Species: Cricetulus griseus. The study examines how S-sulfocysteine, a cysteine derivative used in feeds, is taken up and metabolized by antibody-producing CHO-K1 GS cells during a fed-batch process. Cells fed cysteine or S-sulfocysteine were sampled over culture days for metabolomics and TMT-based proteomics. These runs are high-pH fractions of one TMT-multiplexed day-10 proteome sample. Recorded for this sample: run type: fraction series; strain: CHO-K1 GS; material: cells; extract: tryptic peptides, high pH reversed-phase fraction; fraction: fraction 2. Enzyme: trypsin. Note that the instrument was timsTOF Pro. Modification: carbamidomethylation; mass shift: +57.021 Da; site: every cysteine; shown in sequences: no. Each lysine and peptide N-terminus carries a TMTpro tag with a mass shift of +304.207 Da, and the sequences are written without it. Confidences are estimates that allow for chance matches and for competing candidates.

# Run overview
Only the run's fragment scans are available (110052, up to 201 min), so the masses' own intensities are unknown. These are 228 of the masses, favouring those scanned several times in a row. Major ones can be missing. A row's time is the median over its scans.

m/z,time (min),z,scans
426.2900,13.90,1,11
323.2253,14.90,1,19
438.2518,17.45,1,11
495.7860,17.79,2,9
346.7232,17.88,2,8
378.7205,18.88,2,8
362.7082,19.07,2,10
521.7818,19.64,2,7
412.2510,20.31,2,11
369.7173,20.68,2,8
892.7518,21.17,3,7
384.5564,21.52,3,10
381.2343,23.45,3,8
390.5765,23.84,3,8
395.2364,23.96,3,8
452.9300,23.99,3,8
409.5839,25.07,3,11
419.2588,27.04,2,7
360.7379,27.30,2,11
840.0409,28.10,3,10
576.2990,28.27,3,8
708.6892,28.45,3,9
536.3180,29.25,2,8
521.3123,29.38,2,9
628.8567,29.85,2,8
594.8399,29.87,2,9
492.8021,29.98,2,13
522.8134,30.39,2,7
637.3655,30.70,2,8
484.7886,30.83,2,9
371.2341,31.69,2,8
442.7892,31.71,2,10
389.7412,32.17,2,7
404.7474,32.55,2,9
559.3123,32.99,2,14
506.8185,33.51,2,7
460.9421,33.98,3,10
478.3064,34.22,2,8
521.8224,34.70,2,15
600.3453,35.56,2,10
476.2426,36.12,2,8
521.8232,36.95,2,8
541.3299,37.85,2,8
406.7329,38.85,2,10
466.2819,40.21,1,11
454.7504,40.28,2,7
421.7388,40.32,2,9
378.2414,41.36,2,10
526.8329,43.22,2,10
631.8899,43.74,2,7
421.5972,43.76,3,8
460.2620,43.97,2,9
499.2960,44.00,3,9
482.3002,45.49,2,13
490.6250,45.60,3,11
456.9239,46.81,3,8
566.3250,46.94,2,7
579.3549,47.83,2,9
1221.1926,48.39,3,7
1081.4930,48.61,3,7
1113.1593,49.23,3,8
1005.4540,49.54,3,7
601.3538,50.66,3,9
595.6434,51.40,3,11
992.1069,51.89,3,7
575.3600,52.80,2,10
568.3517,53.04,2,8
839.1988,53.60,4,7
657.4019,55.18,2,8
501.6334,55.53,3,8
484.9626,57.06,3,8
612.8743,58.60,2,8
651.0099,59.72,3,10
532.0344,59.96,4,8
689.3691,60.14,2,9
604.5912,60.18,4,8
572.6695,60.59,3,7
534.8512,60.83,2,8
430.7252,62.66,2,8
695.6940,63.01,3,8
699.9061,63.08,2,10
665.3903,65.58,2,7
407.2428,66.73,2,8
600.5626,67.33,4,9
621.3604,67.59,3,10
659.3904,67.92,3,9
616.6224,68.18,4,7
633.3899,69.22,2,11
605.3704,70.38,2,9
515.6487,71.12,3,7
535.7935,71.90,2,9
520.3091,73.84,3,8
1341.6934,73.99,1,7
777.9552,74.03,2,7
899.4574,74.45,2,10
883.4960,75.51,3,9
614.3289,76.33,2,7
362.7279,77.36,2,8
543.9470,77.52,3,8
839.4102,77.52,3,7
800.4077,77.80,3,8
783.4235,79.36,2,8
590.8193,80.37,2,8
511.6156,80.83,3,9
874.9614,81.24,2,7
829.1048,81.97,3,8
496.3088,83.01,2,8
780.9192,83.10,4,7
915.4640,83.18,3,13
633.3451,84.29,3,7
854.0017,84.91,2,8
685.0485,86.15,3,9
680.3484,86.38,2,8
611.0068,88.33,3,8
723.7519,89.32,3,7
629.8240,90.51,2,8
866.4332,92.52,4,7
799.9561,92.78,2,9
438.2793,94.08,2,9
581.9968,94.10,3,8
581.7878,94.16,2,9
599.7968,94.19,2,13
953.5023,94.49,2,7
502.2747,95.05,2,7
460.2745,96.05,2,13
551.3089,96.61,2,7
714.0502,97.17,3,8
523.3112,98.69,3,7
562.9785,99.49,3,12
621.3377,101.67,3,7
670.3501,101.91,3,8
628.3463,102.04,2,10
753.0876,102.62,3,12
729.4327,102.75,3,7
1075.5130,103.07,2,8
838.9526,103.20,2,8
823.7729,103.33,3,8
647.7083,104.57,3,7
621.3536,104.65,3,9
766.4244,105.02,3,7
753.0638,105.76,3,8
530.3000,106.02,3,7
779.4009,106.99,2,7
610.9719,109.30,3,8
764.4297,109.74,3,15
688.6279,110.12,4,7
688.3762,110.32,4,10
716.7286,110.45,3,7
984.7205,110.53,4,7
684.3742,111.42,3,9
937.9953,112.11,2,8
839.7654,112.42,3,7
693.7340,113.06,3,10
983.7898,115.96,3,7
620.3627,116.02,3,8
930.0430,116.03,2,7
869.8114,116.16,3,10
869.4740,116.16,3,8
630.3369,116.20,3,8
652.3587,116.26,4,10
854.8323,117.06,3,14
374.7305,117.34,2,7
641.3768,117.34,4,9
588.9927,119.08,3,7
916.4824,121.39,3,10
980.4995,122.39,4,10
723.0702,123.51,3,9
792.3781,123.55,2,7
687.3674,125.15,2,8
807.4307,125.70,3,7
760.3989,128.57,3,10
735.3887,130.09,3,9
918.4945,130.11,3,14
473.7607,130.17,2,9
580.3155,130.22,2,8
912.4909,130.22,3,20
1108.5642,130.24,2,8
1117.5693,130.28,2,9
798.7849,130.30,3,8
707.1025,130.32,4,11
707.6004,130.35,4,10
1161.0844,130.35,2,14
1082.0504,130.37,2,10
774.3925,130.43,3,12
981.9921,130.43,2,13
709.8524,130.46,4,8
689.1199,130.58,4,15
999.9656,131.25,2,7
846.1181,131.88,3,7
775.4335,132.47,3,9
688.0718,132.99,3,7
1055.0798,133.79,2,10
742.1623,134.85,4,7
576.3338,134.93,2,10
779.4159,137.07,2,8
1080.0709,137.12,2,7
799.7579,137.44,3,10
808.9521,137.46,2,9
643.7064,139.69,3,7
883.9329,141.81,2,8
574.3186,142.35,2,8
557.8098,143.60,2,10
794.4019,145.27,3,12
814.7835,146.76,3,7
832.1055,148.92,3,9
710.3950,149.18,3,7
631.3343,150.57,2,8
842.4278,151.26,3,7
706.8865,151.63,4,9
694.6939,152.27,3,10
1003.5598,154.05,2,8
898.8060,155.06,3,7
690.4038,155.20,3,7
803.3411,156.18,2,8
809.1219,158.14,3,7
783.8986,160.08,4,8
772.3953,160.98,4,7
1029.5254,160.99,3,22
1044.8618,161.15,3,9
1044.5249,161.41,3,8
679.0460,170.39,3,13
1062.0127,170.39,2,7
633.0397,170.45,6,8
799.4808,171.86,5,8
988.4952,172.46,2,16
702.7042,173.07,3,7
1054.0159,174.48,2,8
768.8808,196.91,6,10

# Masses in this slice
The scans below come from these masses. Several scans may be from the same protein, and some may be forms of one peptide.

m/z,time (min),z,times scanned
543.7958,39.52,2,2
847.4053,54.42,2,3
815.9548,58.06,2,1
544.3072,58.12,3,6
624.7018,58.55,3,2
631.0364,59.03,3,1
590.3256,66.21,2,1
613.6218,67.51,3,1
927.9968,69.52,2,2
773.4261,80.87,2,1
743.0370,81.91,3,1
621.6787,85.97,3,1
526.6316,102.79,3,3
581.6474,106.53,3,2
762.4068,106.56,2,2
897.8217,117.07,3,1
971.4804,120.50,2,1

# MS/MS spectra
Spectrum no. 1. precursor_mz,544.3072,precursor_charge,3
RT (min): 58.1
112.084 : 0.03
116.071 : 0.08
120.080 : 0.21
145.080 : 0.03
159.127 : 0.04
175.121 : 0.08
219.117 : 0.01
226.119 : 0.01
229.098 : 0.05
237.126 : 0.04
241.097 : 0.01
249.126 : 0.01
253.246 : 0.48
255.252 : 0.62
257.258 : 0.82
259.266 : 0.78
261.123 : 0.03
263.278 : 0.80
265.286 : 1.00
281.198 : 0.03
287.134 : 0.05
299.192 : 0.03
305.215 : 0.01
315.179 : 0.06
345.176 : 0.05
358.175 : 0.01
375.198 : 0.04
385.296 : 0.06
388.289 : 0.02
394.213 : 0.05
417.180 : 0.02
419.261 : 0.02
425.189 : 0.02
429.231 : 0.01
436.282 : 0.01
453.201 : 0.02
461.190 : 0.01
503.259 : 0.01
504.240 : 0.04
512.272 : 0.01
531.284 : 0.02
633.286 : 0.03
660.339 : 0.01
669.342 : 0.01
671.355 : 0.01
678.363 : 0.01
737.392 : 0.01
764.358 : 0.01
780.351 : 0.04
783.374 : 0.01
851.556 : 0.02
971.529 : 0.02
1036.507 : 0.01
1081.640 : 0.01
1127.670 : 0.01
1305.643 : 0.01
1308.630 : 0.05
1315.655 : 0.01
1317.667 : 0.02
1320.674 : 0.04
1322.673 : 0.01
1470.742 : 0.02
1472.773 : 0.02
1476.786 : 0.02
First choice: NKFEEAER (probable, 90%)
Explained peaks:
112.084 : 0.03 unassigned
116.071 : 0.08 unassigned
120.080 : 0.21 immonium F
145.080 : 0.03 unassigned
159.127 : 0.04 unassigned
175.121 : 0.08 y1
219.117 : 0.01 unassigned
226.119 : 0.01 unassigned
229.098 : 0.05 unassigned
237.126 : 0.04 unassigned
241.097 : 0.01 unassigned
249.126 : 0.01 unassigned
253.246 : 0.48 unassigned
255.252 : 0.62 unassigned
257.258 : 0.82 unassigned
259.266 : 0.78 unassigned
261.123 : 0.03 unassigned
263.278 : 0.80 unassigned
265.286 : 1.00 unassigned
281.198 : 0.03 unassigned
287.134 : 0.05 y2-NH3
299.192 : 0.03 unassigned
305.215 : 0.01 whole tag
315.179 : 0.06 unassigned
345.176 : 0.05 unassigned
358.175 : 0.01 y3-NH3
375.198 : 0.04 y3
385.296 : 0.06 unassigned
388.289 : 0.02 unassigned
394.213 : 0.05 unassigned
417.180 : 0.02 unassigned
419.261 : 0.02 b1
425.189 : 0.02 unassigned
429.231 : 0.01 unassigned
436.282 : 0.01 unassigned
453.201 : 0.02 unassigned
461.190 : 0.01 unassigned
503.259 : 0.01 unassigned
504.240 : 0.04 y4
512.272 : 0.01 unassigned
531.284 : 0.02 unassigned
633.286 : 0.03 y5
660.339 : 0.01 unassigned
669.342 : 0.01 unassigned
671.355 : 0.01 unassigned
678.363 : 0.01 unassigned
737.392 : 0.01 unassigned
764.358 : 0.01 unassigned
780.351 : 0.04 y6
783.374 : 0.01 unassigned
851.556 : 0.02 b2
971.529 : 0.02 unassigned
1036.507 : 0.01 unassigned
1081.640 : 0.01 unassigned
1127.670 : 0.01 b4
1305.643 : 0.01 unassigned
1308.630 : 0.05 unassigned
1315.655 : 0.01 unassigned
1317.667 : 0.02 unassigned
1320.674 : 0.04 unassigned
1322.673 : 0.01 unassigned
1470.742 : 0.02 unassigned
1472.773 : 0.02 unassigned
1476.786 : 0.02 unassigned

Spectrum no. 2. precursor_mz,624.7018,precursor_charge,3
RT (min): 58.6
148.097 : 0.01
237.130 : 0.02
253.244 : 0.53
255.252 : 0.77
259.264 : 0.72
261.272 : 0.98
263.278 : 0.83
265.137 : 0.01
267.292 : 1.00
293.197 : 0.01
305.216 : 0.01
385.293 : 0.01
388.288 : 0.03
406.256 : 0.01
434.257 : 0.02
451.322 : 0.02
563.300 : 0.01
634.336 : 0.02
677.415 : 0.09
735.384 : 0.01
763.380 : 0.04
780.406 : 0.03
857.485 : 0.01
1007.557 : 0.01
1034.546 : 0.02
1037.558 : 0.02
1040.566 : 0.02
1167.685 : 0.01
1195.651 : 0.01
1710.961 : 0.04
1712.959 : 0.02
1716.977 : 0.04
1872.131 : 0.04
First choice: EEAEKPEK (probable, 90%)
Explained peaks:
148.097 : 0.01 unassigned
237.130 : 0.02 unassigned
253.244 : 0.53 unassigned
255.252 : 0.77 unassigned
259.264 : 0.72 unassigned
261.272 : 0.98 unassigned
263.278 : 0.83 unassigned
265.137 : 0.01 unassigned
267.292 : 1.00 unassigned
293.197 : 0.01 unassigned
305.216 : 0.01 whole tag
385.293 : 0.01 unassigned
388.288 : 0.03 unassigned
406.256 : 0.01 unassigned
434.257 : 0.02 b1
451.322 : 0.02 y1
563.300 : 0.01 b2
634.336 : 0.02 b3
677.415 : 0.09 y3
735.384 : 0.01 a4
763.380 : 0.04 b4
780.406 : 0.03 unassigned
857.485 : 0.01 unassigned
1007.557 : 0.01 unassigned
1034.546 : 0.02 unassigned
1037.558 : 0.02 unassigned
1040.566 : 0.02 unassigned
1167.685 : 0.01 unassigned
1195.651 : 0.01 unassigned
1710.961 : 0.04 unassigned
1712.959 : 0.02 unassigned
1716.977 : 0.04 unassigned
1872.131 : 0.04 unassigned

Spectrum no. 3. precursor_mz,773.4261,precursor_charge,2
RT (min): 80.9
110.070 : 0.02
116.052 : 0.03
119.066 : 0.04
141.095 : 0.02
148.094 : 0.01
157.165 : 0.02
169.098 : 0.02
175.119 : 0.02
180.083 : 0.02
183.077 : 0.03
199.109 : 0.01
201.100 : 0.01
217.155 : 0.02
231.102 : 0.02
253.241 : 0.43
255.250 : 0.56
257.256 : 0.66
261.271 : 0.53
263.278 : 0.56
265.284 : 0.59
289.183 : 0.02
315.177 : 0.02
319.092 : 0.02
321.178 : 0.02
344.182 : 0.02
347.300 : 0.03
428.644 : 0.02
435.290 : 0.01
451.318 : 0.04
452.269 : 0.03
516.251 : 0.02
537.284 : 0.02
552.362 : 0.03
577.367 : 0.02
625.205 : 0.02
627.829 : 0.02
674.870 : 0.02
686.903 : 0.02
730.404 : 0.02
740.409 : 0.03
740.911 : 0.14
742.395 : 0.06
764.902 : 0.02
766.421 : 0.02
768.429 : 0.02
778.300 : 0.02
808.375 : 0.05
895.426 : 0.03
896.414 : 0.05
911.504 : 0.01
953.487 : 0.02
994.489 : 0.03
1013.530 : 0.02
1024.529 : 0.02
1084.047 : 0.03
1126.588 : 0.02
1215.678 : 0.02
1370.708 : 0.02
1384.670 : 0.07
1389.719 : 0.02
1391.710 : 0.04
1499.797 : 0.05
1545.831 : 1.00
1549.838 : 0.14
First choice: DLCDSVTK (probable, 90%)
Explained peaks:
110.070 : 0.02 unassigned
116.052 : 0.03 unassigned
119.066 : 0.04 unassigned
141.095 : 0.02 unassigned
148.094 : 0.01 unassigned
157.165 : 0.02 unassigned
169.098 : 0.02 unassigned
175.119 : 0.02 unassigned
180.083 : 0.02 unassigned
183.077 : 0.03 unassigned
199.109 : 0.01 unassigned
201.100 : 0.01 unassigned
217.155 : 0.02 unassigned
231.102 : 0.02 unassigned
253.241 : 0.43 unassigned
255.250 : 0.56 unassigned
257.256 : 0.66 unassigned
261.271 : 0.53 unassigned
263.278 : 0.56 unassigned
265.284 : 0.59 unassigned
289.183 : 0.02 unassigned
315.177 : 0.02 unassigned
319.092 : 0.02 unassigned
321.178 : 0.02 unassigned
344.182 : 0.02 unassigned
347.300 : 0.03 unassigned
428.644 : 0.02 unassigned
435.290 : 0.01 unassigned
451.318 : 0.04 y1
452.269 : 0.03 unassigned
516.251 : 0.02 unassigned
537.284 : 0.02 unassigned
552.362 : 0.03 y2
577.367 : 0.02 unassigned
625.205 : 0.02 unassigned
627.829 : 0.02 unassigned
674.870 : 0.02 unassigned
686.903 : 0.02 unassigned
730.404 : 0.02 unassigned
740.409 : 0.03 unassigned
740.911 : 0.14 unassigned
742.395 : 0.06 unassigned
764.902 : 0.02 p-NH3²⁺
766.421 : 0.02 unassigned
768.429 : 0.02 unassigned
778.300 : 0.02 unassigned
808.375 : 0.05 b4
895.426 : 0.03 b5
896.414 : 0.05 unassigned
911.504 : 0.01 unassigned
953.487 : 0.02 unassigned
994.489 : 0.03 b6
1013.530 : 0.02 y6
1024.529 : 0.02 unassigned
1084.047 : 0.03 unassigned
1126.588 : 0.02 y7
1215.678 : 0.02 unassigned
1370.708 : 0.02 unassigned
1384.670 : 0.07 unassigned
1389.719 : 0.02 unassigned
1391.710 : 0.04 unassigned
1499.797 : 0.05 unassigned
1545.831 : 1.00 p
1549.838 : 0.14 unassigned

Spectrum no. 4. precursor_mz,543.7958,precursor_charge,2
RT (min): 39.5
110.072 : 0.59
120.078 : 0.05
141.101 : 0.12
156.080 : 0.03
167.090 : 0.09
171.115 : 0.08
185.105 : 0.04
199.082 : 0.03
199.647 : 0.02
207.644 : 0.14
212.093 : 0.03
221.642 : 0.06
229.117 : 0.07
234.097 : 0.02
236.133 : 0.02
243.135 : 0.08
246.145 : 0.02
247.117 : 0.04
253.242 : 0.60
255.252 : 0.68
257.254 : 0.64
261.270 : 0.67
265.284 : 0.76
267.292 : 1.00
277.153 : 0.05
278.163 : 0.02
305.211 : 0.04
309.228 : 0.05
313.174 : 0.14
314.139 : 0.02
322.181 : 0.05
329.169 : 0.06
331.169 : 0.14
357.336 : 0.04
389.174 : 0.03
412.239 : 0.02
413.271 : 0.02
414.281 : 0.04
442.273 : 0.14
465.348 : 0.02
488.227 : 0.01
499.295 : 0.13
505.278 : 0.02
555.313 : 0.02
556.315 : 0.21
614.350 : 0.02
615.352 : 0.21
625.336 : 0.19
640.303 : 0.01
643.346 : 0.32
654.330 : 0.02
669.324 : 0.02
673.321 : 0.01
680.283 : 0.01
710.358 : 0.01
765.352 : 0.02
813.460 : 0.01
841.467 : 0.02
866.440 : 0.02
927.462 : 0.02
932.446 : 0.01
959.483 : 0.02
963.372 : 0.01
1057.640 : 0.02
First choice: HGGSPTNL (probable, 95%)
Explained peaks:
110.072 : 0.59 immonium H
120.078 : 0.05 unassigned
141.101 : 0.12 unassigned
156.080 : 0.03 unassigned
167.090 : 0.09 unassigned
171.115 : 0.08 unassigned
185.105 : 0.04 unassigned
199.082 : 0.03 unassigned
199.647 : 0.02 unassigned
207.644 : 0.14 unassigned
212.093 : 0.03 unassigned
221.642 : 0.06 unassigned
229.117 : 0.07 y2-NH3
234.097 : 0.02 unassigned
236.133 : 0.02 unassigned
243.135 : 0.08 unassigned
246.145 : 0.02 y2
247.117 : 0.04 unassigned
253.242 : 0.60 unassigned
255.252 : 0.68 unassigned
257.254 : 0.64 unassigned
261.270 : 0.67 unassigned
265.284 : 0.76 unassigned
267.292 : 1.00 unassigned
277.153 : 0.05 unassigned
278.163 : 0.02 unassigned
305.211 : 0.04 unassigned
309.228 : 0.05 unassigned
313.174 : 0.14 b4-H2O²⁺
314.139 : 0.02 unassigned
322.181 : 0.05 b4²⁺
329.169 : 0.06 unassigned
331.169 : 0.14 unassigned
357.336 : 0.04 unassigned
389.174 : 0.03 unassigned
412.239 : 0.02 unassigned
413.271 : 0.02 unassigned
414.281 : 0.04 a1
442.273 : 0.14 b1
465.348 : 0.02 unassigned
488.227 : 0.01 unassigned
499.295 : 0.13 b2
505.278 : 0.02 unassigned
555.313 : 0.02 unassigned
556.315 : 0.21 b3
614.350 : 0.02 unassigned
615.352 : 0.21 a4
625.336 : 0.19 b4-H2O
640.303 : 0.01 unassigned
643.346 : 0.32 b4
654.330 : 0.02 unassigned
669.324 : 0.02 unassigned
673.321 : 0.01 unassigned
680.283 : 0.01 unassigned
710.358 : 0.01 unassigned
765.352 : 0.02 unassigned
813.460 : 0.01 unassigned
841.467 : 0.02 unassigned
866.440 : 0.02 unassigned
927.462 : 0.02 unassigned
932.446 : 0.01 unassigned
959.483 : 0.02 unassigned
963.372 : 0.01 unassigned
1057.640 : 0.02 unassigned

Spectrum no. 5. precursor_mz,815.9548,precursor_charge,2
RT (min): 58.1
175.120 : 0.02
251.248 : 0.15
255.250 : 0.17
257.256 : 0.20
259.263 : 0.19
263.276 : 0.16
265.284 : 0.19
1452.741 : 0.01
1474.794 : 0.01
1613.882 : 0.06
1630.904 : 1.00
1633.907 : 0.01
First choice: NKFEEAER (uncertain, 60%)
Explained peaks:
175.120 : 0.02 y1
251.248 : 0.15 unassigned
255.250 : 0.17 unassigned
257.256 : 0.20 unassigned
259.263 : 0.19 unassigned
263.276 : 0.16 unassigned
265.284 : 0.19 unassigned
1452.741 : 0.01 unassigned
1474.794 : 0.01 unassigned
1613.882 : 0.06 unassigned
1630.904 : 1.00 p
1633.907 : 0.01 unassigned

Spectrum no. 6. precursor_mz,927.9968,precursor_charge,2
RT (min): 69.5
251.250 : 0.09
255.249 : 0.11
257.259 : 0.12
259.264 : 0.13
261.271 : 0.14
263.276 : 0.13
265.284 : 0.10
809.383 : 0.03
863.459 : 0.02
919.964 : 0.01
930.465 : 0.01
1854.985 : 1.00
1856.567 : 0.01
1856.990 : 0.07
First choice: EGGTCPGPSGSLK (uncertain, 60%)
Explained peaks:
251.250 : 0.09 unassigned
255.249 : 0.11 unassigned
257.259 : 0.12 unassigned
259.264 : 0.13 unassigned
261.271 : 0.14 unassigned
263.276 : 0.13 unassigned
265.284 : 0.10 unassigned
809.383 : 0.03 b5
863.459 : 0.02 unassigned
919.964 : 0.01 unassigned
930.465 : 0.01 unassigned
1854.985 : 1.00 p
1856.567 : 0.01 unassigned
1856.990 : 0.07 unassigned

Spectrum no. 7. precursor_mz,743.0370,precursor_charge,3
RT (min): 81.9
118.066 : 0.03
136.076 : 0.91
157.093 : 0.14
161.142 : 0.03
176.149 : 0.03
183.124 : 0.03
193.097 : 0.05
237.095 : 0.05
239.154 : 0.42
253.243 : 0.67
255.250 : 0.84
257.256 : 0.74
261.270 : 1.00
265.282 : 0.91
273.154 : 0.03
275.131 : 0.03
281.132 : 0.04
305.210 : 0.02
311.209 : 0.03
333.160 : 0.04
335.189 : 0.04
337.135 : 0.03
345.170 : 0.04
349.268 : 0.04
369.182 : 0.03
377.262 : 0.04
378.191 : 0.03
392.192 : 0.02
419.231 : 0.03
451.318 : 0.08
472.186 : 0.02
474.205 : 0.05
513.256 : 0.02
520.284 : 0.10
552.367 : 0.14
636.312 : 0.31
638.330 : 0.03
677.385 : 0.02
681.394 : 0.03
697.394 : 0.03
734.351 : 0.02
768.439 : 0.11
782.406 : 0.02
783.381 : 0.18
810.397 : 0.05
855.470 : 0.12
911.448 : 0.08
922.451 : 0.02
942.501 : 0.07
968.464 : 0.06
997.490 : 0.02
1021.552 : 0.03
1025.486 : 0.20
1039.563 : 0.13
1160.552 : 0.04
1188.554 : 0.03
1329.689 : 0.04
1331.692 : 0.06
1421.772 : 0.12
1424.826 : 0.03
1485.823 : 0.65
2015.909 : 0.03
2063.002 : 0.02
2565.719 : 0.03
First choice: TDDFQGGYPSSSETK (secure, 99%)
Explained peaks:
118.066 : 0.03 unassigned
136.076 : 0.91 immonium Y
157.093 : 0.14 unassigned
161.142 : 0.03 unassigned
176.149 : 0.03 unassigned
183.124 : 0.03 unassigned
193.097 : 0.05 unassigned
237.095 : 0.05 unassigned
239.154 : 0.42 unassigned
253.243 : 0.67 unassigned
255.250 : 0.84 unassigned
257.256 : 0.74 unassigned
261.270 : 1.00 unassigned
265.282 : 0.91 unassigned
273.154 : 0.03 unassigned
275.131 : 0.03 unassigned
281.132 : 0.04 unassigned
305.210 : 0.02 unassigned
311.209 : 0.03 unassigned
333.160 : 0.04 unassigned
335.189 : 0.04 unassigned
337.135 : 0.03 unassigned
345.170 : 0.04 unassigned
349.268 : 0.04 unassigned
369.182 : 0.03 unassigned
377.262 : 0.04 unassigned
378.191 : 0.03 unassigned
392.192 : 0.02 unassigned
419.231 : 0.03 y5-H2O²⁺
451.318 : 0.08 y1
472.186 : 0.02 unassigned
474.205 : 0.05 unassigned
513.256 : 0.02 unassigned
520.284 : 0.10 y7²⁺
552.367 : 0.14 y2
636.312 : 0.31 b3
638.330 : 0.03 unassigned
677.385 : 0.02 unassigned
681.394 : 0.03 unassigned
697.394 : 0.03 unassigned
734.351 : 0.02 unassigned
768.439 : 0.11 y4
782.406 : 0.02 unassigned
783.381 : 0.18 b4
810.397 : 0.05 unassigned
855.470 : 0.12 y5
911.448 : 0.08 b5
922.451 : 0.02 unassigned
942.501 : 0.07 y6
968.464 : 0.06 b6
997.490 : 0.02 a7
1021.552 : 0.03 y7-H2O
1025.486 : 0.20 b7
1039.563 : 0.13 y7
1160.552 : 0.04 a8
1188.554 : 0.03 b8
1329.689 : 0.04 unassigned
1331.692 : 0.06 unassigned
1421.772 : 0.12 unassigned
1424.826 : 0.03 unassigned
1485.823 : 0.65 unassigned
2015.909 : 0.03 unassigned
2063.002 : 0.02 unassigned
2565.719 : 0.03 unassigned

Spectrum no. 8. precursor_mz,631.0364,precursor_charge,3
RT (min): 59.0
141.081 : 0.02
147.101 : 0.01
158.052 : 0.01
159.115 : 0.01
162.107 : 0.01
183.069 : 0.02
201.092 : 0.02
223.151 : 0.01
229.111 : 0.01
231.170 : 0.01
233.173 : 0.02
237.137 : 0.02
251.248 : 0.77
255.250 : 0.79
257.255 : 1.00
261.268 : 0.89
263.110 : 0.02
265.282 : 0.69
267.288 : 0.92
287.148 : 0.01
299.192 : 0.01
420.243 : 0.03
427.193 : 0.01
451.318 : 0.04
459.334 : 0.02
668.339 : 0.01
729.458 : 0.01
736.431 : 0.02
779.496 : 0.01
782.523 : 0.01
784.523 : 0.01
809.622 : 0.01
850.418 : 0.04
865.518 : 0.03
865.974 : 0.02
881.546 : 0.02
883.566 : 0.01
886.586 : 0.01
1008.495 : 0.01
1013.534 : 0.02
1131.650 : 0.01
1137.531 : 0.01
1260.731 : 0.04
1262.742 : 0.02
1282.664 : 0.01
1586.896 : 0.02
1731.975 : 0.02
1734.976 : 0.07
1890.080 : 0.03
First choice: DSVEDTGKK (probable, 90%)
Explained peaks:
141.081 : 0.02 unassigned
147.101 : 0.01 unassigned
158.052 : 0.01 unassigned
159.115 : 0.01 unassigned
162.107 : 0.01 unassigned
183.069 : 0.02 unassigned
201.092 : 0.02 unassigned
223.151 : 0.01 unassigned
229.111 : 0.01 unassigned
231.170 : 0.01 unassigned
233.173 : 0.02 unassigned
237.137 : 0.02 unassigned
251.248 : 0.77 unassigned
255.250 : 0.79 unassigned
257.255 : 1.00 unassigned
261.268 : 0.89 unassigned
263.110 : 0.02 unassigned
265.282 : 0.69 unassigned
267.288 : 0.92 unassigned
287.148 : 0.01 unassigned
299.192 : 0.01 unassigned
420.243 : 0.03 b1
427.193 : 0.01 unassigned
451.318 : 0.04 y1
459.334 : 0.02 unassigned
668.339 : 0.01 unassigned
729.458 : 0.01 unassigned
736.431 : 0.02 y8²⁺
779.496 : 0.01 unassigned
782.523 : 0.01 unassigned
784.523 : 0.01 unassigned
809.622 : 0.01 unassigned
850.418 : 0.04 b5
865.518 : 0.03 unassigned
865.974 : 0.02 unassigned
881.546 : 0.02 unassigned
883.566 : 0.01 unassigned
886.586 : 0.01 unassigned
1008.495 : 0.01 b7
1013.534 : 0.02 unassigned
1131.650 : 0.01 unassigned
1137.531 : 0.01 unassigned
1260.731 : 0.04 unassigned
1262.742 : 0.02 unassigned
1282.664 : 0.01 unassigned
1586.896 : 0.02 unassigned
1731.975 : 0.02 unassigned
1734.976 : 0.07 unassigned
1890.080 : 0.03 unassigned

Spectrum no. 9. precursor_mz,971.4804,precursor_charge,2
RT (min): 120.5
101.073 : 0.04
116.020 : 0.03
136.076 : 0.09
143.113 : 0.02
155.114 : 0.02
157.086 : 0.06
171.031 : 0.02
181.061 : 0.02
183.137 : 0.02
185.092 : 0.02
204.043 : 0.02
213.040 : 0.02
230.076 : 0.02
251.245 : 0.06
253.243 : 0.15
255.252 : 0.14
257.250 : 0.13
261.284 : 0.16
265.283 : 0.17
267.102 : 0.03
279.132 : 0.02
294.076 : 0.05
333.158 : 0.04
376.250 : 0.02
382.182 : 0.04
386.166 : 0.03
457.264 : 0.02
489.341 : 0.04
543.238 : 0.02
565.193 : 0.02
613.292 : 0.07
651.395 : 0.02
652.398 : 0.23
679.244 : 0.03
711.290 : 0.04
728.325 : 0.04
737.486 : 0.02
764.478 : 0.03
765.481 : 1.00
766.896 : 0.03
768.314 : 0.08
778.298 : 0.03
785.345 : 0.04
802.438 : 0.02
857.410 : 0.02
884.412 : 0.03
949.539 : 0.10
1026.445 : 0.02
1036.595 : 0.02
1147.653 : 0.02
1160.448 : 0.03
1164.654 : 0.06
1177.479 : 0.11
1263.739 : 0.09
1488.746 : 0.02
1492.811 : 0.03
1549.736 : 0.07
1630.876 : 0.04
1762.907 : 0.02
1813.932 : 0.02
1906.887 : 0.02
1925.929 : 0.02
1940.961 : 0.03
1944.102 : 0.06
First choice: ALYIPSSQVNDGVCD (secure, 99%)
Explained peaks:
101.073 : 0.04 unassigned
116.020 : 0.03 unassigned
136.076 : 0.09 immonium Y
143.113 : 0.02 unassigned
155.114 : 0.02 unassigned
157.086 : 0.06 unassigned
171.031 : 0.02 unassigned
181.061 : 0.02 unassigned
183.137 : 0.02 unassigned
185.092 : 0.02 internal PS
204.043 : 0.02 unassigned
213.040 : 0.02 unassigned
230.076 : 0.02 internal ND
251.245 : 0.06 unassigned
253.243 : 0.15 unassigned
255.252 : 0.14 unassigned
257.250 : 0.13 unassigned
261.284 : 0.16 unassigned
265.283 : 0.17 unassigned
267.102 : 0.03 unassigned
279.132 : 0.02 unassigned
294.076 : 0.05 y2
333.158 : 0.04 unassigned
376.250 : 0.02 b1
382.182 : 0.04 unassigned
386.166 : 0.03 internal VNDG
457.264 : 0.02 unassigned
489.341 : 0.04 b2
543.238 : 0.02 unassigned
565.193 : 0.02 y5
613.292 : 0.07 internal PSSQVN
651.395 : 0.02 unassigned
652.398 : 0.23 b3
679.244 : 0.03 y6
711.290 : 0.04 unassigned
728.325 : 0.04 unassigned
737.486 : 0.02 a4
764.478 : 0.03 unassigned
765.481 : 1.00 b4
766.896 : 0.03 unassigned
768.314 : 0.08 unassigned
778.298 : 0.03 y7
785.345 : 0.04 unassigned
802.438 : 0.02 unassigned
857.410 : 0.02 unassigned
884.412 : 0.03 unassigned
949.539 : 0.10 unassigned
1026.445 : 0.02 unassigned
1036.595 : 0.02 b7
1147.653 : 0.02 b8-NH3
1160.448 : 0.03 y11-NH3
1164.654 : 0.06 b8
1177.479 : 0.11 y11
1263.739 : 0.09 b9
1488.746 : 0.02 unassigned
1492.811 : 0.03 b11
1549.736 : 0.07 unassigned
1630.876 : 0.04 b13-H2O
1762.907 : 0.02 unassigned
1813.932 : 0.02 unassigned
1906.887 : 0.02 unassigned
1925.929 : 0.02 unassigned
1940.961 : 0.03 unassigned
1944.102 : 0.06 unassigned

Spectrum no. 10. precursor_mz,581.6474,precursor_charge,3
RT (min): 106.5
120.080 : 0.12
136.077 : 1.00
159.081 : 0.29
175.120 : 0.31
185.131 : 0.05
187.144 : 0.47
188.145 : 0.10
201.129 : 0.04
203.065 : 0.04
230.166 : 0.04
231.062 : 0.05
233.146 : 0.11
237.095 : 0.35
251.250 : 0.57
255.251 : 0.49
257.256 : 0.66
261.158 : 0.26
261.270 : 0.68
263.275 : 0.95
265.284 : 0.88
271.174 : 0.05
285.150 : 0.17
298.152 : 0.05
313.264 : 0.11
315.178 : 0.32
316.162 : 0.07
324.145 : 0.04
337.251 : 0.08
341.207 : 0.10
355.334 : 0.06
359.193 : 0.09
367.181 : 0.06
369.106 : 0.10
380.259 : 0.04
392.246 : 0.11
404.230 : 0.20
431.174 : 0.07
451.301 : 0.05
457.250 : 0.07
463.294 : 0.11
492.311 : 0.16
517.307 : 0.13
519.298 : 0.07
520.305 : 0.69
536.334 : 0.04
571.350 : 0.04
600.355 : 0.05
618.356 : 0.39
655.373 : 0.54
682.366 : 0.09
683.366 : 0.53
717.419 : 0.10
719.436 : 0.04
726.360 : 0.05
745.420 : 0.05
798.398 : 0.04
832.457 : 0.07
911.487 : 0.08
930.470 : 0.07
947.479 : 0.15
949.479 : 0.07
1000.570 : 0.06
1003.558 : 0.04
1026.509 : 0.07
First choice: no reliable match

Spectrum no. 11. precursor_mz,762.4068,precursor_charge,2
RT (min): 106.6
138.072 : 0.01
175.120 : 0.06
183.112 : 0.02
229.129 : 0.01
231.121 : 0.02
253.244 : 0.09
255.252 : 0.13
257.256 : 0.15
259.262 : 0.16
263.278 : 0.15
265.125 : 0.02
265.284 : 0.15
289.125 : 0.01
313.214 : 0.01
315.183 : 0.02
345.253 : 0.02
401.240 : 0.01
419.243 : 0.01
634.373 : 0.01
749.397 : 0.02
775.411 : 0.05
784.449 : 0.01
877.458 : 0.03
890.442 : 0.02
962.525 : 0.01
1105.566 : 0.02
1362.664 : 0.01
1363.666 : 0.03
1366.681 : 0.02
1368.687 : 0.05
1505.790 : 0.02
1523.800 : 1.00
First choice: SLEDQVEMLR (probable, 90%)
Explained peaks:
138.072 : 0.01 unassigned
175.120 : 0.06 y1
183.112 : 0.02 unassigned
229.129 : 0.01 unassigned
231.121 : 0.02 unassigned
253.244 : 0.09 unassigned
255.252 : 0.13 unassigned
257.256 : 0.15 unassigned
259.262 : 0.16 unassigned
263.278 : 0.15 unassigned
265.125 : 0.02 unassigned
265.284 : 0.15 unassigned
289.125 : 0.01 unassigned
313.214 : 0.01 unassigned
315.183 : 0.02 unassigned
345.253 : 0.02 unassigned
401.240 : 0.01 unassigned
419.243 : 0.01 y3
634.373 : 0.01 b3
749.397 : 0.02 b4
775.411 : 0.05 y6
784.449 : 0.01 unassigned
877.458 : 0.03 b5
890.442 : 0.02 y7
962.525 : 0.01 unassigned
1105.566 : 0.02 b7
1362.664 : 0.01 unassigned
1363.666 : 0.03 unassigned
1366.681 : 0.02 unassigned
1368.687 : 0.05 unassigned
1505.790 : 0.02 unassigned
1523.800 : 1.00 p

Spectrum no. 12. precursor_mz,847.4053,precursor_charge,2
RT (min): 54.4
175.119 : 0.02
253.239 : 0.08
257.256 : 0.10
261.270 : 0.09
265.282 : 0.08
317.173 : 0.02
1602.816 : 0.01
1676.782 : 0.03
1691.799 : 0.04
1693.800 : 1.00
First choice: EQGTGCWQGPNR (uncertain, 60%)
Explained peaks:
175.119 : 0.02 y1
253.239 : 0.08 unassigned
257.256 : 0.10 unassigned
261.270 : 0.09 unassigned
265.282 : 0.08 unassigned
317.173 : 0.02 unassigned
1602.816 : 0.01 unassigned
1676.782 : 0.03 unassigned
1691.799 : 0.04 unassigned
1693.800 : 1.00 p

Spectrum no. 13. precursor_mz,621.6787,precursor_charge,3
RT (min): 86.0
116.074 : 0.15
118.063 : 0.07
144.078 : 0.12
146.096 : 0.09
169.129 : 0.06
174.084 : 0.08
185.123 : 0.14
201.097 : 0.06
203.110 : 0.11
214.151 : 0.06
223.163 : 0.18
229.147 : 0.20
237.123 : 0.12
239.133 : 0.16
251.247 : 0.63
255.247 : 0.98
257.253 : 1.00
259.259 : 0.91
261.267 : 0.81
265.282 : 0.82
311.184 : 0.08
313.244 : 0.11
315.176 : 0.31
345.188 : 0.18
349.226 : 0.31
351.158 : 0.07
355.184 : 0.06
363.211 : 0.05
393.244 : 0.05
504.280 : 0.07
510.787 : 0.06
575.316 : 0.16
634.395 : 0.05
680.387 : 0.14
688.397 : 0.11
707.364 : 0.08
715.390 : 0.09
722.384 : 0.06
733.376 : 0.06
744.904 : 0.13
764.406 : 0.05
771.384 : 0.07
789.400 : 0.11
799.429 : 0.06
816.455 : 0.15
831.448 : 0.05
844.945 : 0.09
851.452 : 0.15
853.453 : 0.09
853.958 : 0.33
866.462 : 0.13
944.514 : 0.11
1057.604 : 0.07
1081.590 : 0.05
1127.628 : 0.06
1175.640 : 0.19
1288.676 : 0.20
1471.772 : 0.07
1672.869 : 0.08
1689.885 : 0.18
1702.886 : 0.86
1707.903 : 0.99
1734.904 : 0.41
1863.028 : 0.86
First choice: ERESLQQLAEVTR (probable, 90%)
Explained peaks:
116.074 : 0.15 unassigned
118.063 : 0.07 unassigned
144.078 : 0.12 unassigned
146.096 : 0.09 unassigned
169.129 : 0.06 unassigned
174.084 : 0.08 unassigned
185.123 : 0.14 unassigned
201.097 : 0.06 unassigned
203.110 : 0.11 unassigned
214.151 : 0.06 unassigned
223.163 : 0.18 unassigned
229.147 : 0.20 unassigned
237.123 : 0.12 unassigned
239.133 : 0.16 unassigned
251.247 : 0.63 unassigned
255.247 : 0.98 unassigned
257.253 : 1.00 unassigned
259.259 : 0.91 unassigned
261.267 : 0.81 unassigned
265.282 : 0.82 unassigned
311.184 : 0.08 unassigned
313.244 : 0.11 unassigned
315.176 : 0.31 unassigned
345.188 : 0.18 unassigned
349.226 : 0.31 unassigned
351.158 : 0.07 unassigned
355.184 : 0.06 unassigned
363.211 : 0.05 unassigned
393.244 : 0.05 unassigned
504.280 : 0.07 y4
510.787 : 0.06 unassigned
575.316 : 0.16 y5
634.395 : 0.05 unassigned
680.387 : 0.14 b9²⁺
688.397 : 0.11 y6
707.364 : 0.08 unassigned
715.390 : 0.09 y12²⁺
722.384 : 0.06 unassigned
733.376 : 0.06 unassigned
744.904 : 0.13 b10²⁺
764.406 : 0.05 unassigned
771.384 : 0.07 unassigned
789.400 : 0.11 b4-NH3
799.429 : 0.06 y7-NH3
816.455 : 0.15 y7
831.448 : 0.05 unassigned
844.945 : 0.09 b12²⁺
851.452 : 0.15 unassigned
853.453 : 0.09 unassigned
853.958 : 0.33 unassigned
866.462 : 0.13 unassigned
944.514 : 0.11 y8
1057.604 : 0.07 y9
1081.590 : 0.05 unassigned
1127.628 : 0.06 y10-NH3
1175.640 : 0.19 b7
1288.676 : 0.20 unassigned
1471.772 : 0.07 b10-NH3
1672.869 : 0.08 unassigned
1689.885 : 0.18 unassigned
1702.886 : 0.86 unassigned
1707.903 : 0.99 unassigned
1734.904 : 0.41 unassigned
1863.028 : 0.86 p

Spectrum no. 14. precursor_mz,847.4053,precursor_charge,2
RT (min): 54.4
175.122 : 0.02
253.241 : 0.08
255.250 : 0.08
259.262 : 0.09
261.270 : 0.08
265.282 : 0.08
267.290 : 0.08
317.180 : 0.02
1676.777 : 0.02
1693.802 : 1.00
First choice: EQGTGCWQGPNR (uncertain, 60%)
Explained peaks:
175.122 : 0.02 y1
253.241 : 0.08 unassigned
255.250 : 0.08 unassigned
259.262 : 0.09 unassigned
261.270 : 0.08 unassigned
265.282 : 0.08 unassigned
267.290 : 0.08 unassigned
317.180 : 0.02 unassigned
1676.777 : 0.02 unassigned
1693.802 : 1.00 p

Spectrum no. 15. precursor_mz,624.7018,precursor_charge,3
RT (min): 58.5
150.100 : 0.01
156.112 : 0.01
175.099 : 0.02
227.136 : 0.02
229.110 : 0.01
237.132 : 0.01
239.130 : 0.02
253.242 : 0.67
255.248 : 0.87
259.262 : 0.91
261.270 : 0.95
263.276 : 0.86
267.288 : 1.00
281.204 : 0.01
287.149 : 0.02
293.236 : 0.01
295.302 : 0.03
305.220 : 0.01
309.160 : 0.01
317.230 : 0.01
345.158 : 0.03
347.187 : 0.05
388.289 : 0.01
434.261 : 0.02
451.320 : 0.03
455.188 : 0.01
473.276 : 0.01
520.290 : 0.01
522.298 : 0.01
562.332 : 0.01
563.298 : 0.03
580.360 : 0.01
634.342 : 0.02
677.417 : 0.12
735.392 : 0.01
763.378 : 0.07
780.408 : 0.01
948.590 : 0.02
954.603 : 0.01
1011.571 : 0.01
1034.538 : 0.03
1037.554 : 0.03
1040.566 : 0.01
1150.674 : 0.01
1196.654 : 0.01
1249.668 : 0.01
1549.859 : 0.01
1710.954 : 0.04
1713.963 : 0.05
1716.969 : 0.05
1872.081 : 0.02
The same precursor as scan 2 and at about the same time. Recurring here: scan 2's b1, b2, b3, b4, y1 and y3.
First choice: EEAEKPEK (probable, 90%)
Explained peaks:
150.100 : 0.01 unassigned
156.112 : 0.01 unassigned
175.099 : 0.02 unassigned
227.136 : 0.02 unassigned
229.110 : 0.01 unassigned
237.132 : 0.01 unassigned
239.130 : 0.02 unassigned
253.242 : 0.67 unassigned
255.248 : 0.87 unassigned
259.262 : 0.91 unassigned
261.270 : 0.95 unassigned
263.276 : 0.86 unassigned
267.288 : 1.00 unassigned
281.204 : 0.01 unassigned
287.149 : 0.02 unassigned
293.236 : 0.01 unassigned
295.302 : 0.03 unassigned
305.220 : 0.01 unassigned
309.160 : 0.01 unassigned
317.230 : 0.01 unassigned
345.158 : 0.03 unassigned
347.187 : 0.05 unassigned
388.289 : 0.01 unassigned
434.261 : 0.02 b1
451.320 : 0.03 y1
455.188 : 0.01 unassigned
473.276 : 0.01 unassigned
520.290 : 0.01 unassigned
522.298 : 0.01 unassigned
562.332 : 0.01 unassigned
563.298 : 0.03 b2
580.360 : 0.01 y2
634.342 : 0.02 b3
677.417 : 0.12 y3
735.392 : 0.01 unassigned
763.378 : 0.07 b4
780.408 : 0.01 unassigned
948.590 : 0.02 unassigned
954.603 : 0.01 unassigned
1011.571 : 0.01 unassigned
1034.538 : 0.03 unassigned
1037.554 : 0.03 unassigned
1040.566 : 0.01 unassigned
1150.674 : 0.01 unassigned
1196.654 : 0.01 unassigned
1249.668 : 0.01 unassigned
1549.859 : 0.01 unassigned
1710.954 : 0.04 unassigned
1713.963 : 0.05 unassigned
1716.969 : 0.05 unassigned
1872.081 : 0.02 p

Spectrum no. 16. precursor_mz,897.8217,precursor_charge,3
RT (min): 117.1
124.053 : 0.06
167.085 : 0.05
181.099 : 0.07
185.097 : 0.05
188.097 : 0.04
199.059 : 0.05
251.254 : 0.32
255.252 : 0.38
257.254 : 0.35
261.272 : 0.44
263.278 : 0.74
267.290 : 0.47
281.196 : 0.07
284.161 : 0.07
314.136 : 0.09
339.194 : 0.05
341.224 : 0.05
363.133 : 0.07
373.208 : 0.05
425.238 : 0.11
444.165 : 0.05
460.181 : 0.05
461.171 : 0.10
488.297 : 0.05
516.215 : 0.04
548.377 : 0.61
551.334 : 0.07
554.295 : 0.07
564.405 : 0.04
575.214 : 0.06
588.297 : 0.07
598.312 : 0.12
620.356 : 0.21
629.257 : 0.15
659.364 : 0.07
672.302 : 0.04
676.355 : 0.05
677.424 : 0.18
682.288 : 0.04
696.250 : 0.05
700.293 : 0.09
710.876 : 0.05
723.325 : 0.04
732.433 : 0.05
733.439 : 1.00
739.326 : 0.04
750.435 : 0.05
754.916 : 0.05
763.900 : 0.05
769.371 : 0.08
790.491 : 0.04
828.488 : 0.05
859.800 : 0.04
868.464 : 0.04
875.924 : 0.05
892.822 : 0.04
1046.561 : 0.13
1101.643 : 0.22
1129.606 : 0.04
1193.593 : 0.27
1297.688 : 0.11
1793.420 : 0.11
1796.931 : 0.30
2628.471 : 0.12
First choice: SEVLPTDM[Oxidation]PAASAPDVIEPK (probable, 90%)
Explained peaks:
124.053 : 0.06 unassigned
167.085 : 0.05 unassigned
181.099 : 0.07 unassigned
185.097 : 0.05 unassigned
188.097 : 0.04 unassigned
199.059 : 0.05 unassigned
251.254 : 0.32 unassigned
255.252 : 0.38 unassigned
257.254 : 0.35 unassigned
261.272 : 0.44 unassigned
263.278 : 0.74 unassigned
267.290 : 0.47 unassigned
281.196 : 0.07 unassigned
284.161 : 0.07 unassigned
314.136 : 0.09 internal PTD
339.194 : 0.05 unassigned
341.224 : 0.05 unassigned
363.133 : 0.07 unassigned
373.208 : 0.05 unassigned
425.238 : 0.11 internal PDVI
444.165 : 0.05 unassigned
460.181 : 0.05 unassigned
461.171 : 0.10 internal PTDM[Oxidation]
488.297 : 0.05 unassigned
516.215 : 0.04 unassigned
548.377 : 0.61 y2
551.334 : 0.07 y7²⁺
554.295 : 0.07 unassigned
564.405 : 0.04 unassigned
575.214 : 0.06 unassigned
588.297 : 0.07 unassigned
598.312 : 0.12 unassigned
620.356 : 0.21 b3
629.257 : 0.15 internal PTDM[Oxidation]PA
659.364 : 0.07 unassigned
672.302 : 0.04 unassigned
676.355 : 0.05 unassigned
677.424 : 0.18 y3
682.288 : 0.04 unassigned
696.250 : 0.05 unassigned
700.293 : 0.09 unassigned
710.876 : 0.05 unassigned
723.325 : 0.04 unassigned
732.433 : 0.05 unassigned
733.439 : 1.00 b4
739.326 : 0.04 unassigned
750.435 : 0.05 unassigned
754.916 : 0.05 unassigned
763.900 : 0.05 unassigned
769.371 : 0.08 unassigned
790.491 : 0.04 y4
828.488 : 0.05 unassigned
859.800 : 0.04 unassigned
868.464 : 0.04 unassigned
875.924 : 0.05 unassigned
892.822 : 0.04 unassigned
1046.561 : 0.13 b7
1101.643 : 0.22 y7
1129.606 : 0.04 b8-CH4SO
1193.593 : 0.27 b8
1297.688 : 0.11 b10-CH4SO
1793.420 : 0.11 unassigned
1796.931 : 0.30 unassigned
2628.471 : 0.12 unassigned

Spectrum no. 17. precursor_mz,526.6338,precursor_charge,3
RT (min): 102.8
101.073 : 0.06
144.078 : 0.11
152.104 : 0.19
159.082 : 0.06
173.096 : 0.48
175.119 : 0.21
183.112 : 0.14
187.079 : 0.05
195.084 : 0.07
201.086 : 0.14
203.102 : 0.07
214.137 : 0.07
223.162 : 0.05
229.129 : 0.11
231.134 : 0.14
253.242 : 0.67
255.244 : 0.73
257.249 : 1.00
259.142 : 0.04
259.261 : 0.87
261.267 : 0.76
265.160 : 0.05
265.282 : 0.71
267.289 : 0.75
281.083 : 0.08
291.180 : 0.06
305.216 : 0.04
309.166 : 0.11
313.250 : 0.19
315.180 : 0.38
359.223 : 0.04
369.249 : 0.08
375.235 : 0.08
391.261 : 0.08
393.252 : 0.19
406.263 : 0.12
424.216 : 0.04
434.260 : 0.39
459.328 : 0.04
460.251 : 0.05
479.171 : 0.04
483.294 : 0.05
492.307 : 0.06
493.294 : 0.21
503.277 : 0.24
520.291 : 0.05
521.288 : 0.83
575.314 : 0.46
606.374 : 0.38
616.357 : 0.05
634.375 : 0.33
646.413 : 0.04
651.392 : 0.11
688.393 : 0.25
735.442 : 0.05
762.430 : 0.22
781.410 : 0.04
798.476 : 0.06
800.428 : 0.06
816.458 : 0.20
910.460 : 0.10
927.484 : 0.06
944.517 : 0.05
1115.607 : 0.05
Compared with scan 13, this peptide measures about 285.13 Da lighter. Shared peaks include that scan's y5, y6, y7 and y8.
First choice: ESLQQLAEVTR (secure, 99%)
Explained peaks:
101.073 : 0.06 unassigned
144.078 : 0.11 unassigned
152.104 : 0.19 unassigned
159.082 : 0.06 unassigned
173.096 : 0.48 unassigned
175.119 : 0.21 y1
183.112 : 0.14 unassigned
187.079 : 0.05 unassigned
195.084 : 0.07 unassigned
201.086 : 0.14 unassigned
203.102 : 0.07 unassigned
214.137 : 0.07 unassigned
223.162 : 0.05 unassigned
229.129 : 0.11 unassigned
231.134 : 0.14 unassigned
253.242 : 0.67 unassigned
255.244 : 0.73 unassigned
257.249 : 1.00 unassigned
259.142 : 0.04 y2-NH3
259.261 : 0.87 unassigned
261.267 : 0.76 unassigned
265.160 : 0.05 unassigned
265.282 : 0.71 unassigned
267.289 : 0.75 unassigned
281.083 : 0.08 unassigned
291.180 : 0.06 unassigned
305.216 : 0.04 whole tag
309.166 : 0.11 unassigned
313.250 : 0.19 unassigned
315.180 : 0.38 unassigned
359.223 : 0.04 unassigned
369.249 : 0.08 unassigned
375.235 : 0.08 y3
391.261 : 0.08 unassigned
393.252 : 0.19 unassigned
406.263 : 0.12 a1
424.216 : 0.04 unassigned
434.260 : 0.39 b1
459.328 : 0.04 unassigned
460.251 : 0.05 unassigned
479.171 : 0.04 unassigned
483.294 : 0.05 internal LQQL
492.307 : 0.06 unassigned
493.294 : 0.21 a2
503.277 : 0.24 b2-H2O
520.291 : 0.05 unassigned
521.288 : 0.83 b2
575.314 : 0.46 y5
606.374 : 0.38 a3
616.357 : 0.05 b3-H2O
634.375 : 0.33 b3
646.413 : 0.04 unassigned
651.392 : 0.11 unassigned
688.393 : 0.25 y6
735.442 : 0.05 unassigned
762.430 : 0.22 b4
781.410 : 0.04 unassigned
798.476 : 0.06 unassigned
800.428 : 0.06 unassigned
816.458 : 0.20 y7
910.460 : 0.10 unassigned
927.484 : 0.06 y8-NH3
944.517 : 0.05 y8
1115.607 : 0.05 unassigned

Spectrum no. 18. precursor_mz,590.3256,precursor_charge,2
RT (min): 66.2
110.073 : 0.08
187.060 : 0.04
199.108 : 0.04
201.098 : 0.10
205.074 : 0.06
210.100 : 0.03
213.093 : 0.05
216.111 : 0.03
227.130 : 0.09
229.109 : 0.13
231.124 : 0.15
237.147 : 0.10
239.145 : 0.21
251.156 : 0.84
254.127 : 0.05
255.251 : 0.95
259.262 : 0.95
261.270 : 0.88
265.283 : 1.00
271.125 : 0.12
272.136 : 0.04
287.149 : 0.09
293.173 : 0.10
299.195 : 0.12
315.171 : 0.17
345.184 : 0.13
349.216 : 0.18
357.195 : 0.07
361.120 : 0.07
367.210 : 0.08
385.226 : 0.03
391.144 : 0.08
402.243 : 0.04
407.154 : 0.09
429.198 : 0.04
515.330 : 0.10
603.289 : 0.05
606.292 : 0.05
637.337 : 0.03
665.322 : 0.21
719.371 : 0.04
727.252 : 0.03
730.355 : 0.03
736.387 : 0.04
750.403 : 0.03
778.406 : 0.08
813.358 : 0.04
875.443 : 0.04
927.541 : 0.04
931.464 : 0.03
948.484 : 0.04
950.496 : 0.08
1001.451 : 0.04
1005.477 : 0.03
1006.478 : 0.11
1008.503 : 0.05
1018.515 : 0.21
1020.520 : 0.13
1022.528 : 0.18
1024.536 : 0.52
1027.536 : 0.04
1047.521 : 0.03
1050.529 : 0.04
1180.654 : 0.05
First choice: CAELLNR (uncertain, 40%); or ACELLNR (outside chance, 35%)
Explained peaks, taking the likeliest candidate:
110.073 : 0.08 unassigned
187.060 : 0.04 unassigned
199.108 : 0.04 unassigned
201.098 : 0.10 unassigned
205.074 : 0.06 unassigned
210.100 : 0.03 unassigned
213.093 : 0.05 unassigned
216.111 : 0.03 unassigned
227.130 : 0.09 unassigned
229.109 : 0.13 unassigned
231.124 : 0.15 unassigned
237.147 : 0.10 unassigned
239.145 : 0.21 unassigned
251.156 : 0.84 unassigned
254.127 : 0.05 unassigned
255.251 : 0.95 unassigned
259.262 : 0.95 unassigned
261.270 : 0.88 unassigned
265.283 : 1.00 unassigned
271.125 : 0.12 unassigned
272.136 : 0.04 y2-NH3
287.149 : 0.09 unassigned
293.173 : 0.10 unassigned
299.195 : 0.12 unassigned
315.171 : 0.17 unassigned
345.184 : 0.13 unassigned
349.216 : 0.18 unassigned
357.195 : 0.07 unassigned
361.120 : 0.07 unassigned
367.210 : 0.08 unassigned
385.226 : 0.03 y3-NH3
391.144 : 0.08 unassigned
402.243 : 0.04 y3
407.154 : 0.09 unassigned
429.198 : 0.04 unassigned
515.330 : 0.10 y4
603.289 : 0.05 unassigned
606.292 : 0.05 unassigned
637.337 : 0.03 a3
665.322 : 0.21 b3
719.371 : 0.04 unassigned
727.252 : 0.03 unassigned
730.355 : 0.03 unassigned
736.387 : 0.04 unassigned
750.403 : 0.03 unassigned
778.406 : 0.08 b4
813.358 : 0.04 unassigned
875.443 : 0.04 unassigned
927.541 : 0.04 unassigned
931.464 : 0.03 unassigned
948.484 : 0.04 unassigned
950.496 : 0.08 unassigned
1001.451 : 0.04 unassigned
1005.477 : 0.03 unassigned
1006.478 : 0.11 unassigned
1008.503 : 0.05 unassigned
1018.515 : 0.21 unassigned
1020.520 : 0.13 unassigned
1022.528 : 0.18 unassigned
1024.536 : 0.52 unassigned
1027.536 : 0.04 unassigned
1047.521 : 0.03 unassigned
1050.529 : 0.04 unassigned
1180.654 : 0.05 unassigned

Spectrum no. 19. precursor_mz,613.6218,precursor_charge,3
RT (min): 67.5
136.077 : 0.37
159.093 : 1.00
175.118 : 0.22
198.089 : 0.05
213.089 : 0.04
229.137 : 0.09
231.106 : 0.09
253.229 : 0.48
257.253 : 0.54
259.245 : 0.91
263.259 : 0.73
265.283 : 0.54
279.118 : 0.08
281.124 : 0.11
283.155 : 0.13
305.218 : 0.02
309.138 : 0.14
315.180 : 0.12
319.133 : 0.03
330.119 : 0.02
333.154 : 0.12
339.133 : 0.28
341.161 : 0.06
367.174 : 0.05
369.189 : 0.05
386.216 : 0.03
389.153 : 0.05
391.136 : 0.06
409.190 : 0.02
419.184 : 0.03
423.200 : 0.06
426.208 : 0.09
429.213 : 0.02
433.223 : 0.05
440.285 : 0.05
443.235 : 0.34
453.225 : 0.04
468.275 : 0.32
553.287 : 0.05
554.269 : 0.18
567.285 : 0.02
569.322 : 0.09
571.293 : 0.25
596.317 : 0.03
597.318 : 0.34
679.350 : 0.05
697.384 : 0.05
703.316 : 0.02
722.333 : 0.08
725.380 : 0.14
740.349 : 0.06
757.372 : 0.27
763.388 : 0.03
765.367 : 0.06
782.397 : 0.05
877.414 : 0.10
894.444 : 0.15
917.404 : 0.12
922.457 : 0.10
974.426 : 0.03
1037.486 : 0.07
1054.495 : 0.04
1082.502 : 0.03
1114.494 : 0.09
First choice: YEQGT[Dehydrated]GCWQGPNR (probable, 90%)
Explained peaks:
136.077 : 0.37 immonium Y
159.093 : 1.00 immonium W
175.118 : 0.22 y1
198.089 : 0.05 internal GT[Dehydrated]G
213.089 : 0.04 unassigned
229.137 : 0.09 unassigned
231.106 : 0.09 unassigned
253.229 : 0.48 unassigned
257.253 : 0.54 unassigned
259.245 : 0.91 unassigned
263.259 : 0.73 unassigned
265.283 : 0.54 unassigned
279.118 : 0.08 unassigned
281.124 : 0.11 unassigned
283.155 : 0.13 unassigned
305.218 : 0.02 unassigned
309.138 : 0.14 unassigned
315.180 : 0.12 unassigned
319.133 : 0.03 unassigned
330.119 : 0.02 unassigned
333.154 : 0.12 unassigned
339.133 : 0.28 unassigned
341.161 : 0.06 unassigned
367.174 : 0.05 unassigned
369.189 : 0.05 y3-NH3
386.216 : 0.03 y3
389.153 : 0.05 unassigned
391.136 : 0.06 unassigned
409.190 : 0.02 unassigned
419.184 : 0.03 unassigned
423.200 : 0.06 unassigned
426.208 : 0.09 y4-NH3
429.213 : 0.02 unassigned
433.223 : 0.05 unassigned
440.285 : 0.05 a1
443.235 : 0.34 y4
453.225 : 0.04 unassigned
468.275 : 0.32 b1
553.287 : 0.05 unassigned
554.269 : 0.18 y5-NH3
567.285 : 0.02 unassigned
569.322 : 0.09 a2
571.293 : 0.25 y5
596.317 : 0.03 unassigned
597.318 : 0.34 b2
679.350 : 0.05 unassigned
697.384 : 0.05 a3
703.316 : 0.02 unassigned
722.333 : 0.08 unassigned
725.380 : 0.14 b3
740.349 : 0.06 y6-NH3
757.372 : 0.27 y6
763.388 : 0.03 unassigned
765.367 : 0.06 b4-NH3
782.397 : 0.05 b4
877.414 : 0.10 unassigned
894.444 : 0.15 unassigned
917.404 : 0.12 y7
922.457 : 0.10 b6
974.426 : 0.03 y8
1037.486 : 0.07 unassigned
1054.495 : 0.04 a7
1082.502 : 0.03 b7
1114.494 : 0.09 y10

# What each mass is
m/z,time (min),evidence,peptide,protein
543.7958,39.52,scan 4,HGGSPTNL,Glucosidase 2 subunit beta (G3H697)
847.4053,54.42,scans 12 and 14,EQGTGCWQGPNR (uncertain),"Glucosidase 2 subunit beta (G3H697), if the peptide is right"
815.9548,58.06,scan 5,NKFEEAER (uncertain),"Glucosidase 2 subunit beta (G3H697), if the peptide is right"
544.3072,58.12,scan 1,NKFEEAER,Glucosidase 2 subunit beta (G3H697)
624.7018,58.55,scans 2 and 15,EEAEKPEK,Glucosidase 2 subunit beta (G3H697)
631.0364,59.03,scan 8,DSVEDTGKK,Caspase-1 (A0A061I2S9)
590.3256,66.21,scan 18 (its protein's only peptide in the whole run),CAELLNR (only a guess),"Dus3l, if the peptide is right (rests on one peptide)"
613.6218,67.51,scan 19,YEQGT[Dehydrated]GCWQGPNR,Glucosidase 2 subunit beta (G3H697)
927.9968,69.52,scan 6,EGGTCPGPSGSLK (uncertain),"Caspase-1 (A0A061I2S9), if the peptide is right"
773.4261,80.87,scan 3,DLCDSVTK,Caspase-1 (A0A061I2S9)
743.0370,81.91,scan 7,TDDFQGGYPSSSETK,Caspase-1 (A0A061I2S9)
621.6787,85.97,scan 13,ERESLQQLAEVTR,Glucosidase 2 subunit beta (G3H697)
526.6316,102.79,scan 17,ESLQQLAEVTR,Glucosidase 2 subunit beta (G3H697)
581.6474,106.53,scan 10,unknown,-
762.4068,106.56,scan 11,SLEDQVEMLR,Glucosidase 2 subunit beta (G3H697)
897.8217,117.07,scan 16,SEVLPTDM[Oxidation]PAASAPDVIEPK,Glucosidase 2 subunit beta (G3H697)
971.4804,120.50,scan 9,ALYIPSSQVNDGVCD,Glucosidase 2 subunit beta (G3H697)

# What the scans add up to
- Scans 1, 2, 4, 9, 11, 13, 15, 16, 17 and 19: 9 peptides of Glucosidase 2 subunit beta (I79_005851, G3H697). These scans cover residues 84-98, 123-135, 168-177, 181-188, 282-301, 403-410, 467-474 and 493-505 of its 556 residues. Scans 5, 12 and 14 may belong here too.
- Scans 3, 7 and 8: 3 peptides of Caspase-1 (H671_4g12475, A0A061I2S9). These scans cover residues 225-232, 270-284 and 407-415 of its 899 residues. Scan 6 may belong here too.